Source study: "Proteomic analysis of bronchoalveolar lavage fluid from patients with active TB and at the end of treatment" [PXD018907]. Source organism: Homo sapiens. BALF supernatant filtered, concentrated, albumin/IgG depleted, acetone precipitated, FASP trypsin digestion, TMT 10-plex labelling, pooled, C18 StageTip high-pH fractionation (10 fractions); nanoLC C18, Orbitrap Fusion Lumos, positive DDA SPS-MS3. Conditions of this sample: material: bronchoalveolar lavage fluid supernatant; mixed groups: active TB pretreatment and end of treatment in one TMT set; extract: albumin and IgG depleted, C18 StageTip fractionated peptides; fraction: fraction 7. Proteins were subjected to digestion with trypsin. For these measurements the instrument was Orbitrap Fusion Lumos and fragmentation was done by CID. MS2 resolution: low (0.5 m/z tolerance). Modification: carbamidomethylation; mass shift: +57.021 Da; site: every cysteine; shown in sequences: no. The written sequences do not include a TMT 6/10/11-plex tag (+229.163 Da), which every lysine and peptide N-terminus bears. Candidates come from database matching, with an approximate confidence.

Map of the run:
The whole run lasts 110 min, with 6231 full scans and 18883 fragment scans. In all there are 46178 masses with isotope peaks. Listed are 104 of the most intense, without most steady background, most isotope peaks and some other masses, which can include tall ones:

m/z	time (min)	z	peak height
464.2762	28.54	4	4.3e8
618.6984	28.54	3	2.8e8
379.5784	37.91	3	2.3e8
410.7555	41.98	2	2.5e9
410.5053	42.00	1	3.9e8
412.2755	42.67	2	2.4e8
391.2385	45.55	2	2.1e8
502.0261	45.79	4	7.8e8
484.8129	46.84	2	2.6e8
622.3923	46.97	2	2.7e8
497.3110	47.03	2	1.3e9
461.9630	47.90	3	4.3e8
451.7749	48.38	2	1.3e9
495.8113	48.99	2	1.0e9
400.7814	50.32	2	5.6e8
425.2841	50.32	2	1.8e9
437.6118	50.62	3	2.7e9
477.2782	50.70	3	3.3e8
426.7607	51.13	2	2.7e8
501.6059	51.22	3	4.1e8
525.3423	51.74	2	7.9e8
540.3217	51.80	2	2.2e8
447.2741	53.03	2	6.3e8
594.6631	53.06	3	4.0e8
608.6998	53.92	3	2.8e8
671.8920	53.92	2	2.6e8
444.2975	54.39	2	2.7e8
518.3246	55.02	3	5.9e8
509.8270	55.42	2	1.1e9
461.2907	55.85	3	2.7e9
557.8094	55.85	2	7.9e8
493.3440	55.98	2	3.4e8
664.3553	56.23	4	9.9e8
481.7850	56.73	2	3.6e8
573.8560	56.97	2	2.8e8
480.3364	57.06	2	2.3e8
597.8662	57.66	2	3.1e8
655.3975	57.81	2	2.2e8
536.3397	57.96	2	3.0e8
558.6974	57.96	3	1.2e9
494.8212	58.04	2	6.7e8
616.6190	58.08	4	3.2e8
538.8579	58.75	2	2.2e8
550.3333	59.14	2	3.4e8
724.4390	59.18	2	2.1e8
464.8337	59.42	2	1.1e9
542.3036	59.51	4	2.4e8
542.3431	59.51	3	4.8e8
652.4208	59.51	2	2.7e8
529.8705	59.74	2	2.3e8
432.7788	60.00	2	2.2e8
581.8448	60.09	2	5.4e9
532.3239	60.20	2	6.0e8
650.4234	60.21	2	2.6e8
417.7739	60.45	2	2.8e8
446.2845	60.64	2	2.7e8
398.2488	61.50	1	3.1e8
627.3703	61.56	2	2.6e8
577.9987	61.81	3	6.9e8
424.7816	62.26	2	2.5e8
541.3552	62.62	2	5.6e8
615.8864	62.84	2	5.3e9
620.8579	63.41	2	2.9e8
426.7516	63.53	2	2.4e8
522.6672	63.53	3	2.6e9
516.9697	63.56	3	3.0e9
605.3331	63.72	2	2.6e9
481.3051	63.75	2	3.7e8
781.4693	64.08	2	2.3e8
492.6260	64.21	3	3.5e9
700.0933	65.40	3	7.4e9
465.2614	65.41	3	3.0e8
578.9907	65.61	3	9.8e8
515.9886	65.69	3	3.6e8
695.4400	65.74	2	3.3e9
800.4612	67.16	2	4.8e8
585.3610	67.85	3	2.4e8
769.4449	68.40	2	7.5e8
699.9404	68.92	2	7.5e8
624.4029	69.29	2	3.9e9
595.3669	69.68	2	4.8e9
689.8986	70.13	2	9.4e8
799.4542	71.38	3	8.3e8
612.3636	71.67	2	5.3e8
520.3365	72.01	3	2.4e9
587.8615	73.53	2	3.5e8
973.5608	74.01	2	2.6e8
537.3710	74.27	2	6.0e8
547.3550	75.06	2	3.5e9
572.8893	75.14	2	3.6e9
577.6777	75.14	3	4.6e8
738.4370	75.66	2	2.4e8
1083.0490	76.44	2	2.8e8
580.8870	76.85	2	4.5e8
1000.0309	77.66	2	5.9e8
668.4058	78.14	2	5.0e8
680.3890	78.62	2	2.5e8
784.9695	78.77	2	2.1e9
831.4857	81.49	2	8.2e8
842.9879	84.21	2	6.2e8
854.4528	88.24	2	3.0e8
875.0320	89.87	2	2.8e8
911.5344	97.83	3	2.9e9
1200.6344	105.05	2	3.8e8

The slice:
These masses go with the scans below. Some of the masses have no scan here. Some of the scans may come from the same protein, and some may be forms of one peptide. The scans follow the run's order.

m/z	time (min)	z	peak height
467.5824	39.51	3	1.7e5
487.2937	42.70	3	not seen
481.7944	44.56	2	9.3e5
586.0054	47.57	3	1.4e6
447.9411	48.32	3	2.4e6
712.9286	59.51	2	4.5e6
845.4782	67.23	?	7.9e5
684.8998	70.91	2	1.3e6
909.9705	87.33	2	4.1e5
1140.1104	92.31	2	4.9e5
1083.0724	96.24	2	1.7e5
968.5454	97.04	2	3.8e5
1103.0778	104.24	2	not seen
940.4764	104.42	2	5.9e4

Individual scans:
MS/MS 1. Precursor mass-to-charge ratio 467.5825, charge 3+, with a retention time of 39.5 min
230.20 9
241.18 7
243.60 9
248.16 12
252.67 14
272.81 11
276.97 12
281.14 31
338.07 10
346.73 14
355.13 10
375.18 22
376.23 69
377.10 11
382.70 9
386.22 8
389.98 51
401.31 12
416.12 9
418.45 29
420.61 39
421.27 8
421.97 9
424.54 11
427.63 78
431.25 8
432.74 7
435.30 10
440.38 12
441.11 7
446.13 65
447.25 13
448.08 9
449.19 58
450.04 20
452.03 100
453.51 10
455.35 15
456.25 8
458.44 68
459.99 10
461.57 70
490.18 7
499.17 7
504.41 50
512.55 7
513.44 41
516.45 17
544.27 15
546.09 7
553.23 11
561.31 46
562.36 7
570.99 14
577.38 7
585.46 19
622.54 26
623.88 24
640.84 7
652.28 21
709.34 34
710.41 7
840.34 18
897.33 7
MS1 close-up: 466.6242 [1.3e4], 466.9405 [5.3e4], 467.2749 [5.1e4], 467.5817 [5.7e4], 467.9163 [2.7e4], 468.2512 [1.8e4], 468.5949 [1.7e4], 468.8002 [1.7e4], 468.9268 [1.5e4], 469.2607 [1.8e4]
Suggested sequence: M[+15.9949]M[+15.9949]PEFQK
P(correct): 0.85
Close rivals: something unlisted (0.15)
Protein: Cytosolic 5'-nucleotidase 3A (NT5C3A, Q9H0P0)
Fragment matches: {"461.57": "prec-H2O+++", "376.23": "y1+", "449.19": "b5++", "504.41": "y2+", "513.44": "b6++", "252.67": "y2++", "440.38": "b5-H2O++", "897.33": "b5+"}

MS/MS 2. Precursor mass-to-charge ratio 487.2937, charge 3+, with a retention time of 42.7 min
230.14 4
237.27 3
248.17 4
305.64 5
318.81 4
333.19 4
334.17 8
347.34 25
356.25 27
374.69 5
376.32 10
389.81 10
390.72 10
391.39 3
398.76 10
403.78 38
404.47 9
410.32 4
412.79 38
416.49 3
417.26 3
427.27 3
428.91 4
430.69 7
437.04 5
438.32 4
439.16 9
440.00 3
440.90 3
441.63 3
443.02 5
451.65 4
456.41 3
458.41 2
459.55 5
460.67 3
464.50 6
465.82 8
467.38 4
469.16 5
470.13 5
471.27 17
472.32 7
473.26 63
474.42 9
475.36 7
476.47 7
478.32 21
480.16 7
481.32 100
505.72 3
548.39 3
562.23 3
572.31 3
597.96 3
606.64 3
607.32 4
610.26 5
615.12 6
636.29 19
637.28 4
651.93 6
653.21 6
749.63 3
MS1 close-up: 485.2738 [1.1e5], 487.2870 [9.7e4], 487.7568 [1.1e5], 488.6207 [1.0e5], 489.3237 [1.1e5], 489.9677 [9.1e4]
Suggested sequence: TAAHTLYPK
P(correct): 0.75
Close rivals: TAAHTIYPK (0.20)
Leucine and isoleucine cannot be told apart here.
Protein: Complement C1r subcomponent (C1R, P00736) (or a close relative)
Fragment matches under the best match: {"481.32": "prec-H2O+++", "473.26": "y2+ or b3+", "403.78": "b6-H2O++", "412.79": "b6++", "356.25": "b5++", "347.34": "b5-H2O++", "636.29": "y3+", "376.32": "y1+", "610.26": "b4+", "637.28": "y3+ iso1"}

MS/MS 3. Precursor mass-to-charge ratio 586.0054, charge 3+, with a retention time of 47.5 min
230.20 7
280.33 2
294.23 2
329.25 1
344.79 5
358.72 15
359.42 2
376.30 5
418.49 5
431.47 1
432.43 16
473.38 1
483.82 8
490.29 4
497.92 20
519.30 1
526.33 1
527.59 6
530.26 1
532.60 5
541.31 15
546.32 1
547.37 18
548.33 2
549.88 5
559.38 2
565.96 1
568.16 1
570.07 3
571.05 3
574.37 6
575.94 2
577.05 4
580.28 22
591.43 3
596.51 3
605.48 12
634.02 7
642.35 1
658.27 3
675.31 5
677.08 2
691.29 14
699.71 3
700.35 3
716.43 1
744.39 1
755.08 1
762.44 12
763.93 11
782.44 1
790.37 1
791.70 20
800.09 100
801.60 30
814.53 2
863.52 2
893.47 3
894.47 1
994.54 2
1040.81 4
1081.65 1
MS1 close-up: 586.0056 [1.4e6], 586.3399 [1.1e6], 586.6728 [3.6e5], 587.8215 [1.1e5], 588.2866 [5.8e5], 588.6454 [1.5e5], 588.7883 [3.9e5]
Suggested sequence: KEFMSQGNK
P(correct): 0.99
Close rivals: n/a
Protein: Complement C1r subcomponent (C1R, P00736)
Fragment matches: {"580.28": "prec-H2O+++", "497.92": "b4++", "547.37": "y3+", "432.43": "b3++", "541.31": "b5++", "358.72": "b2++", "691.29": "b8++", "762.44": "y5+", "605.48": "b6++", "634.02": "b7++", "675.31": "y4+", "376.30": "y1+", "490.29": "y2+", "893.47": "y6+", "596.51": "b6-H2O++", "548.33": "y3+ iso1", "894.47": "y6+ iso1"}

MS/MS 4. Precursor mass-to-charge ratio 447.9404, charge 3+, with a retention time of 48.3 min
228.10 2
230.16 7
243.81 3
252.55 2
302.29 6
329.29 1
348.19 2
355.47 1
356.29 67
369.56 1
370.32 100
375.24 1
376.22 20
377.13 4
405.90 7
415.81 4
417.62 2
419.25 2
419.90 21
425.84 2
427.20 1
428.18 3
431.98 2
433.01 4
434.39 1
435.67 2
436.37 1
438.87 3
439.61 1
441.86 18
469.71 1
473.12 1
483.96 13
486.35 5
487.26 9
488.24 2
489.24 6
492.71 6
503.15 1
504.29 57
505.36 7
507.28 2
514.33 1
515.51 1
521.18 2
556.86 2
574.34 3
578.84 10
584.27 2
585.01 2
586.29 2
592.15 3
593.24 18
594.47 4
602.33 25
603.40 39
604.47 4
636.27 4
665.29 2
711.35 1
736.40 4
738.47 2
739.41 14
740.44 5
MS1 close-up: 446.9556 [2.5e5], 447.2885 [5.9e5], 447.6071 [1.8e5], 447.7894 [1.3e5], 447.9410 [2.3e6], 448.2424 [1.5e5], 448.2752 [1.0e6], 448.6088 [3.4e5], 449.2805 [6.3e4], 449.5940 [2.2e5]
Suggested sequence: VCLHVQK
P(correct): 0.99
Close rivals: n/a
Protein: Integrin alpha-M (ITGAM, P11215)
Fragment matches: {"370.32": "b4++", "504.29": "y2+", "603.40": "y3+", "602.33": "b3+", "419.90": "b5++", "376.22": "y1+", "441.86": "prec-H2O+++", "739.41": "b4+", "483.96": "b6++", "487.26": "y2-NH3+", "505.36": "y2+ iso1", "489.24": "b2+", "486.35": "y2-H2O+", "604.47": "y3+ iso1", "377.13": "y1+ iso1", "574.34": "a3+", "507.28": "y6++", "488.24": "y2-NH3+ iso1"}

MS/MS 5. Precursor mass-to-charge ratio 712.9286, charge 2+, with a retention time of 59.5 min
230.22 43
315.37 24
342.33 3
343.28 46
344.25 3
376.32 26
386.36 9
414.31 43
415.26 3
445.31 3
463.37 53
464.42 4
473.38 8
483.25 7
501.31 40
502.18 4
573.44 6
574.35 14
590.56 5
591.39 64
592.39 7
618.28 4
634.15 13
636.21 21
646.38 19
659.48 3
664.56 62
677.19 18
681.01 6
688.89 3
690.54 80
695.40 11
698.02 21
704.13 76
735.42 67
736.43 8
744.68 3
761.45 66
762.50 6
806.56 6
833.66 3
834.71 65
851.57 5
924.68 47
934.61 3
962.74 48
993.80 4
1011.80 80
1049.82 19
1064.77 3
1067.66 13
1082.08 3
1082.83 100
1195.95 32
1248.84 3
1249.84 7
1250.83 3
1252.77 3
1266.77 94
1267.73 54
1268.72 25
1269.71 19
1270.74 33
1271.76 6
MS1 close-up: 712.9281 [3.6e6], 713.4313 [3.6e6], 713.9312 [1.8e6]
Suggested sequence: LASYAVQSK
P(correct): 0.99
Close rivals: n/a
Protein: Moesin (MSN, P26038)
Fragment matches: {"1082.83": "y8+", "690.54": "y4+", "1011.80": "y7+", "704.13": "prec-H2O++", "735.42": "b5+", "761.45": "y5+", "834.71": "b6+", "591.39": "y3+", "664.56": "b4+", "463.37": "y2+", "962.74": "b7+", "924.68": "y6+", "343.28": "b1+", "414.31": "b2+", "501.31": "b3+", "376.32": "y1+", "315.37": "a1+", "646.38": "b4-H2O+", "1049.82": "b8+", "574.35": "y3-NH3+", "386.36": "a2+", "736.43": "b5+ iso1", "473.38": "a3+", "592.39": "y3+ iso1", "483.25": "b3-H2O+", "806.56": "a6+", "762.50": "y5+ iso1", "573.44": "y3-H2O+", "502.18": "b3+ iso1", "993.80": "y7-H2O+", "464.42": "y2+ iso1", "934.61": "a7+", "415.26": "b2+ iso1", "445.31": "y2-H2O+", "1064.77": "y8-H2O+"}

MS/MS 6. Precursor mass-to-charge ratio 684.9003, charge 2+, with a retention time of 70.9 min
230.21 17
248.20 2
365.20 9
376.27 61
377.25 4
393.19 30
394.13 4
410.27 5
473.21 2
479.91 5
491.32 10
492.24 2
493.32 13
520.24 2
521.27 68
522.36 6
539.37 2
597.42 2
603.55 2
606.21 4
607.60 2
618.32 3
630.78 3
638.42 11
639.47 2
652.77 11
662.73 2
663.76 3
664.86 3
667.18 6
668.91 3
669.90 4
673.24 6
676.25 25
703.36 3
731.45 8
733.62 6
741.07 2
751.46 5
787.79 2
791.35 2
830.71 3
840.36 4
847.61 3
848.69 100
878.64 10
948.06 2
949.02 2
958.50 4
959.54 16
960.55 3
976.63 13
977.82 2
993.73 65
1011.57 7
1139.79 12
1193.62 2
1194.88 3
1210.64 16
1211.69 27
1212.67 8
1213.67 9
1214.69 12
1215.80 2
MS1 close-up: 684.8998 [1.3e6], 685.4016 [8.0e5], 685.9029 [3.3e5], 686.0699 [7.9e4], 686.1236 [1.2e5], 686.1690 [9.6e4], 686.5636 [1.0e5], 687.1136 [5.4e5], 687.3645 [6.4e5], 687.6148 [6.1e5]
Suggested sequence: YQPLFDK
P(correct): 0.99
Close rivals: n/a
Protein: Nucleosome assembly protein 1-like 4 (NAP1L4, Q99733) (or a close relative)
Fragment matches: {"848.69": "y5+", "521.27": "b2+", "993.73": "b6+", "376.27": "y1+", "393.19": "b1+", "676.25": "prec-H2O++", "959.54": "y6-NH3+", "976.63": "y6+", "493.32": "a2+", "638.42": "y3+", "491.32": "y2+", "878.64": "b5+", "365.20": "a1+", "731.45": "b4+", "733.62": "y4-H2O+", "522.36": "b2+ iso1", "751.46": "y4+", "958.50": "y6-H2O+", "377.25": "y1+ iso1", "394.13": "b1+ iso1", "618.32": "b3+", "960.55": "y6-NH3+ iso1", "977.82": "y6+ iso1", "492.24": "y2+ iso1", "639.47": "y3+ iso1"}

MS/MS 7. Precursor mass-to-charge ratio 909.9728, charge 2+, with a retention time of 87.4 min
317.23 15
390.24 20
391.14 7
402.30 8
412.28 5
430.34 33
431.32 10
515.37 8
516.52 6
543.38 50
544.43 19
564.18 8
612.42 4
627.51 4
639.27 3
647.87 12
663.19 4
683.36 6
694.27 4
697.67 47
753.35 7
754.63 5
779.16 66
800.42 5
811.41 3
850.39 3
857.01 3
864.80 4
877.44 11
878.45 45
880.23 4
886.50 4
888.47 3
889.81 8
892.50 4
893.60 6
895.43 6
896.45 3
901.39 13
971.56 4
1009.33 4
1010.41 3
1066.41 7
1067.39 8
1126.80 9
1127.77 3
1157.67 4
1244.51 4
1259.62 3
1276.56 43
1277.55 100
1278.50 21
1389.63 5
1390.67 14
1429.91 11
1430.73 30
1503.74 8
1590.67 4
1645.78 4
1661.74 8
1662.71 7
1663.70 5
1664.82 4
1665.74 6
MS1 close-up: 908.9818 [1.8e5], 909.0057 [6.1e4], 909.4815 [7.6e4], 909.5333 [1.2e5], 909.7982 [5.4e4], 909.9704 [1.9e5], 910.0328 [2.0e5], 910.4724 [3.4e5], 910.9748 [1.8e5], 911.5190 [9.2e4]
Suggested sequence: SLLPLGCWSADSQR
P(correct): 0.99
Close rivals: n/a
Protein: Acylamino-acid-releasing enzyme (APEH, P13798)
Fragment matches: {"543.38": "b3+", "1276.56": "y11+", "430.34": "b2+", "390.24": "y3+", "544.43": "b3+ iso1", "317.23": "b1+", "1429.91": "b11+", "431.32": "b2+ iso1", "402.30": "a2+", "515.37": "a3+", "1066.41": "y9+", "391.14": "y3+ iso1", "1389.63": "y12+", "412.28": "b2-H2O+", "612.42": "a4+", "1009.33": "y8+", "663.19": "y6+", "1010.41": "y8+ iso1", "1259.62": "y11-NH3+"}

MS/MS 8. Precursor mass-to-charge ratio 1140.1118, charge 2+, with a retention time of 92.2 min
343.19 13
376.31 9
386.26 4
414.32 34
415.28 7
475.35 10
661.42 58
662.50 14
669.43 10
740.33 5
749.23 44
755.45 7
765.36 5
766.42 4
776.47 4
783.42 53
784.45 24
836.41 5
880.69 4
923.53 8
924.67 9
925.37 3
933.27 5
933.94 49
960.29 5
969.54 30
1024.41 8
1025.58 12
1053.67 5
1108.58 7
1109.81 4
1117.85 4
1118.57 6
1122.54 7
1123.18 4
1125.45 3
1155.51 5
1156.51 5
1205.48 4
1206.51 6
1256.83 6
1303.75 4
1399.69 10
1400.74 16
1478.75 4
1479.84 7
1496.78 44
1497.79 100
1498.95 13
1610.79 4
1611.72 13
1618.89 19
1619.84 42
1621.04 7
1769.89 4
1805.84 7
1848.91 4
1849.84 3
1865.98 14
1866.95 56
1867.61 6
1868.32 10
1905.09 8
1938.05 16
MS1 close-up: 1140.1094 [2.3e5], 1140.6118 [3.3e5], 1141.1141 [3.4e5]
Suggested sequence: LAPGTNPPFMTFDGEVK
P(correct): 0.99
Close rivals: n/a
Protein: Chloride intracellular channel protein 6 (CLIC6, Q96NY7)
Fragment matches: {"661.42": "y4+", "783.42": "b6+", "933.94": "y15++", "1496.78": "y11+", "749.23": "y11++", "414.32": "b2+", "784.45": "b6+ iso1", "1618.89": "b13+", "1865.98": "y15+", "662.50": "y4+ iso1", "343.19": "b1+", "669.43": "b5+", "1399.69": "y10+", "475.35": "y2+", "924.67": "y15-H2O++", "376.31": "y1+", "1024.41": "y7+", "923.53": "y6+", "415.28": "b2+ iso1", "755.45": "a6+", "1479.84": "y11-NH3+", "765.36": "b6-H2O+", "1155.51": "y8+", "776.47": "y5+", "1848.91": "y15-NH3+", "1610.79": "y12+", "880.69": "b7+", "1478.75": "y11-H2O+", "386.26": "a2+", "1849.84": "y15-NH3+ iso1"}

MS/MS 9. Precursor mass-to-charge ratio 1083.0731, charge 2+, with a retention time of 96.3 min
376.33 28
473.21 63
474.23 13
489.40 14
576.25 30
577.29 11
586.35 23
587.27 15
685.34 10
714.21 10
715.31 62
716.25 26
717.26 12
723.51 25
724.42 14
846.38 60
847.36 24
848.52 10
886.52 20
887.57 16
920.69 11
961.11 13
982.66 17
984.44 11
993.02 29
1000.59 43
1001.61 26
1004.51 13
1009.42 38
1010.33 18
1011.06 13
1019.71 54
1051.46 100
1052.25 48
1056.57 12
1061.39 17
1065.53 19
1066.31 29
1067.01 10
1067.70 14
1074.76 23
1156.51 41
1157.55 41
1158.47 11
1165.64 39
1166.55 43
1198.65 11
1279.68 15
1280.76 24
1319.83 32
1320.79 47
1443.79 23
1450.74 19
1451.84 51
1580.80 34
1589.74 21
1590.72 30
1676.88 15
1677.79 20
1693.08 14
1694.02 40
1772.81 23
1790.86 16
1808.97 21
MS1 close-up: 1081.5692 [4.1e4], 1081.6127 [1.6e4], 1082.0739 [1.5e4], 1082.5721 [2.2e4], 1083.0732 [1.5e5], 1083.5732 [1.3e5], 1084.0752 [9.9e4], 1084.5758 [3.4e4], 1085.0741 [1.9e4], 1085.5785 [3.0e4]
Suggested sequence: QDLEMYGVNYFSIK
P(correct): 0.99
Close rivals: n/a
Protein: Moesin (MSN, P26038)
Fragment matches: {"473.21": "b2+", "715.31": "b4+", "846.38": "b5+", "1000.59": "y6+", "1156.51": "y8+", "1165.64": "b8+", "1009.42": "b6+", "1319.83": "y9+", "576.25": "y3+", "1066.31": "b7+", "376.33": "y1+", "1001.61": "y6+ iso1", "716.25": "b4+ iso1", "723.51": "y4+", "847.36": "b5+ iso1", "1772.81": "b13-NH3+", "586.35": "b3+", "1589.74": "b11+", "886.52": "y5+", "1450.74": "y10+", "1010.33": "b6+ iso1", "1790.86": "y13-NH3+", "1279.68": "b9+", "1676.88": "b12+", "724.42": "y4+ iso1", "489.40": "y2+", "1693.08": "y12+", "474.23": "b2+ iso1", "577.29": "y3+ iso1"}

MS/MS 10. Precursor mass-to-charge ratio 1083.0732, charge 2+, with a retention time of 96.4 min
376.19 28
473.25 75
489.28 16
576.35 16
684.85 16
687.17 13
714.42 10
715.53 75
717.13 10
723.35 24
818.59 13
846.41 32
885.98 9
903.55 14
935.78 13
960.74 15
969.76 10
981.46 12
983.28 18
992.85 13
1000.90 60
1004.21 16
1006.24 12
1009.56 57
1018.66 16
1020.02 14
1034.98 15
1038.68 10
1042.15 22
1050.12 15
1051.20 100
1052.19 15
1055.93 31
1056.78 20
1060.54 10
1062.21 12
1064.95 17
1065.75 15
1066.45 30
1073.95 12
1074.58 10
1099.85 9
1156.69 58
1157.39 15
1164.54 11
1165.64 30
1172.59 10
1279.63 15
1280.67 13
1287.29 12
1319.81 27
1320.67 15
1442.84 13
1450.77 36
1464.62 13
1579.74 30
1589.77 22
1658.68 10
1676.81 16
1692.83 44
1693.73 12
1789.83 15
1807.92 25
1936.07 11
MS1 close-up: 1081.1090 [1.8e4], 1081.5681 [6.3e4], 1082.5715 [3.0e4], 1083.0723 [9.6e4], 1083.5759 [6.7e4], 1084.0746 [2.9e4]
The same precursor as scan 9 and at about the same time. Recurring here: scan 9's y2+, y3+, y4+, y6+, y8+, y9+, y10+ and y12+.
Suggested sequence: QDLEMYGVNYFSIK
P(correct): 0.99
Close rivals: n/a
Protein: Moesin (MSN, P26038)
Fragment matches: {"715.53": "b4+", "473.25": "b2+", "1000.90": "y6+", "1156.69": "y8+", "1009.56": "b6+", "1692.83": "y12+", "1450.77": "y10+", "846.41": "b5+", "1066.45": "b7+", "1579.74": "y11+", "1165.64": "b8+", "376.19": "y1+", "1319.81": "y9+", "1807.92": "y13+", "723.35": "y4+", "1589.77": "b11+", "576.35": "y3+", "489.28": "y2+", "1676.81": "b12+", "1279.63": "b9+", "1320.67": "y9+ iso1", "1789.83": "b13+", "1280.67": "b9+ iso1", "1442.84": "b10+", "1693.73": "y12+ iso1", "981.46": "a6+", "1073.95": "prec-H2O++", "1658.68": "b12-H2O+", "1099.85": "y7+"}

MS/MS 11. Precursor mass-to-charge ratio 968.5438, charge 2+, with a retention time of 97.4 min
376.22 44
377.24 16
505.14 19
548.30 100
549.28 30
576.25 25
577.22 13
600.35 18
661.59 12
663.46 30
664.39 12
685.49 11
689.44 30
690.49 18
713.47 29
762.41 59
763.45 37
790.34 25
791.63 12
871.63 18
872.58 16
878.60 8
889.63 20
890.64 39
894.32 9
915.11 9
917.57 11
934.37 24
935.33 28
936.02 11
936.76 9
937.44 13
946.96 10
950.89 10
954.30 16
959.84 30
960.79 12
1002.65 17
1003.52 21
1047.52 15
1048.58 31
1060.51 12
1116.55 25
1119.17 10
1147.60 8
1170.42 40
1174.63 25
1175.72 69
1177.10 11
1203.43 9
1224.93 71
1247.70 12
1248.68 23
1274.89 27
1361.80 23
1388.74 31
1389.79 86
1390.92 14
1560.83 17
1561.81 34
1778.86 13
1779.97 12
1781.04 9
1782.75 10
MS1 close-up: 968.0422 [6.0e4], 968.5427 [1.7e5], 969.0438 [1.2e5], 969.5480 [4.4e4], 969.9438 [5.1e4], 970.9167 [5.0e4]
Suggested sequence: FGAALTVLGDVN[+0.9840]GDK
P(correct): 0.99
Close rivals: n/a
Protein: Integrin alpha-M (ITGAM, P11215) (or a close relative)
Fragment matches: {"548.30": "y3+", "762.41": "y5+", "376.22": "y1+", "763.45": "y5+ iso1", "1388.74": "b12+", "663.46": "y4+", "959.84": "prec-H2O++", "549.28": "y3+ iso1", "689.44": "b5+", "790.34": "b6+", "1174.63": "b10+", "576.25": "b4+", "934.37": "y7+", "889.63": "b7+", "505.14": "b3+", "1002.65": "b8+", "1560.83": "b14+", "377.24": "b1+", "1047.52": "y8+", "1247.70": "y10+", "664.39": "y4+ iso1"}

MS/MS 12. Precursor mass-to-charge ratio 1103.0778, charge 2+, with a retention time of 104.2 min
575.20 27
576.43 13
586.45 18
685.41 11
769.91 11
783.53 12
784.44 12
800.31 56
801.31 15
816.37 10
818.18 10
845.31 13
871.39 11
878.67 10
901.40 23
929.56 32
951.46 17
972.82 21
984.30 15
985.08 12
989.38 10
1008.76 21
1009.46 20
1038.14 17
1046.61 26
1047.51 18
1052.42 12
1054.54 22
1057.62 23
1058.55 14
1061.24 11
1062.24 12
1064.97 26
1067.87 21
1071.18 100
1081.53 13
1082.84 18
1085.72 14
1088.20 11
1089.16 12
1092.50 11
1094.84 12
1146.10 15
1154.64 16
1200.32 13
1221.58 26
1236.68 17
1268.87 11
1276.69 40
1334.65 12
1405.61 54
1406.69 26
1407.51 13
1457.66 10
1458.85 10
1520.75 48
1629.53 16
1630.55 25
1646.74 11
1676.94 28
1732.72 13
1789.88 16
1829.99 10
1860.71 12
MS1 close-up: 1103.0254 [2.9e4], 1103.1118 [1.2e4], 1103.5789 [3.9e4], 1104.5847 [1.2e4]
Suggested sequence: WLGVDALGLNIYEQNDR
P(correct): 0.99
Close rivals: n/a
Protein: Moesin (MSN, P26038)
Fragment matches: {"800.31": "b5+", "1405.61": "y12+", "1520.75": "y13+", "1676.94": "y15+", "1221.58": "y10+", "1406.69": "y12+ iso1", "586.45": "b3+", "1789.88": "y16+", "1154.64": "b9+", "801.31": "b5+ iso1", "1334.65": "y11+", "1268.87": "b10+", "685.41": "b4+", "871.39": "b6+"}

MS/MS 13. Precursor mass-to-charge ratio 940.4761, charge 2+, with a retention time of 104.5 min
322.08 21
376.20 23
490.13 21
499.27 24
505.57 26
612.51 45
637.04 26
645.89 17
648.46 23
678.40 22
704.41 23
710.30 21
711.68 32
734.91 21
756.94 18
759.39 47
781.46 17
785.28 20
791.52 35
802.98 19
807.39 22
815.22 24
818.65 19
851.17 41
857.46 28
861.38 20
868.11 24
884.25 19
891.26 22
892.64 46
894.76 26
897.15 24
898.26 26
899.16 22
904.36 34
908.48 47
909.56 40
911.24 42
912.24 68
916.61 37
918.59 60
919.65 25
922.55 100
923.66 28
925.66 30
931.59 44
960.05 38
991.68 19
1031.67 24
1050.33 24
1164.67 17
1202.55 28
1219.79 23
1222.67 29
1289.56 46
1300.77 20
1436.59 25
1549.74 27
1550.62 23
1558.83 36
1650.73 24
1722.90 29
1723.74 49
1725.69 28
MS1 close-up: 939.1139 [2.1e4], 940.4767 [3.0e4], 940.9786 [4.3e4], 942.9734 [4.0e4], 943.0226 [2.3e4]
Suggested sequence: TLFSLMQYSEEFR
P(correct): 0.99
Close rivals: n/a
Protein: Integrin alpha-M (ITGAM, P11215)
Fragment matches: {"922.55": "b6+", "1289.56": "y10+", "931.59": "prec-H2O++", "1558.83": "b11+", "791.52": "b5+", "923.66": "b6+ iso1", "1202.55": "y9+", "1549.74": "y12+", "1436.59": "y11+", "1550.62": "y12+ iso1", "678.40": "b4+", "322.08": "y2+", "1300.77": "b9+"}

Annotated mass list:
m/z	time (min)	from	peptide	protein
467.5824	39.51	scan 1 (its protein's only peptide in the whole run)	M[+15.9949]M[+15.9949]PEFQK	NT5C3A (rests on one peptide)
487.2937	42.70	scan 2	TAAHTLYPK (I or L uncertain)	C1R (or a close relative)
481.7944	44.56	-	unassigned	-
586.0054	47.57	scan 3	KEFMSQGNK	C1R
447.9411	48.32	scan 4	VCLHVQK	ITGAM
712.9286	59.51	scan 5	LASYAVQSK	MSN
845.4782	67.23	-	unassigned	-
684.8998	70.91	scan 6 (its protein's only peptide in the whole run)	YQPLFDK	NAP1L4 (or a close relative) (rests on one peptide)
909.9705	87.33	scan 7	SLLPLGCWSADSQR	APEH
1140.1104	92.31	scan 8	LAPGTNPPFMTFDGEVK	CLIC6
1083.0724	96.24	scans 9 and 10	QDLEMYGVNYFSIK	MSN
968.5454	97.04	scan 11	FGAALTVLGDVN[+0.9840]GDK	ITGAM (or a close relative)
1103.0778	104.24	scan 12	WLGVDALGLNIYEQNDR	MSN
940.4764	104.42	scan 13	TLFSLMQYSEEFR	ITGAM

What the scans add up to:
- Scans 2 and 3: 2 peptides of Complement C1r subcomponent (C1R, P00736). These scans cover residues 103-111 and 499-507 of its 705 residues. 1 of the peptides could also come from a close relative.
- Scans 4, 11 and 13: 3 peptides of Integrin alpha-M (ITGAM, P11215). These scans cover residues 185-197, 520-534 and 653-659 of its 1152 residues. 1 of the peptides could also come from a close relative.
- Scans 5, 9, 10 and 12: 3 peptides of Moesin (MSN, P26038). These scans cover residues 125-133, 196-209 and 217-233 of its 577 residues.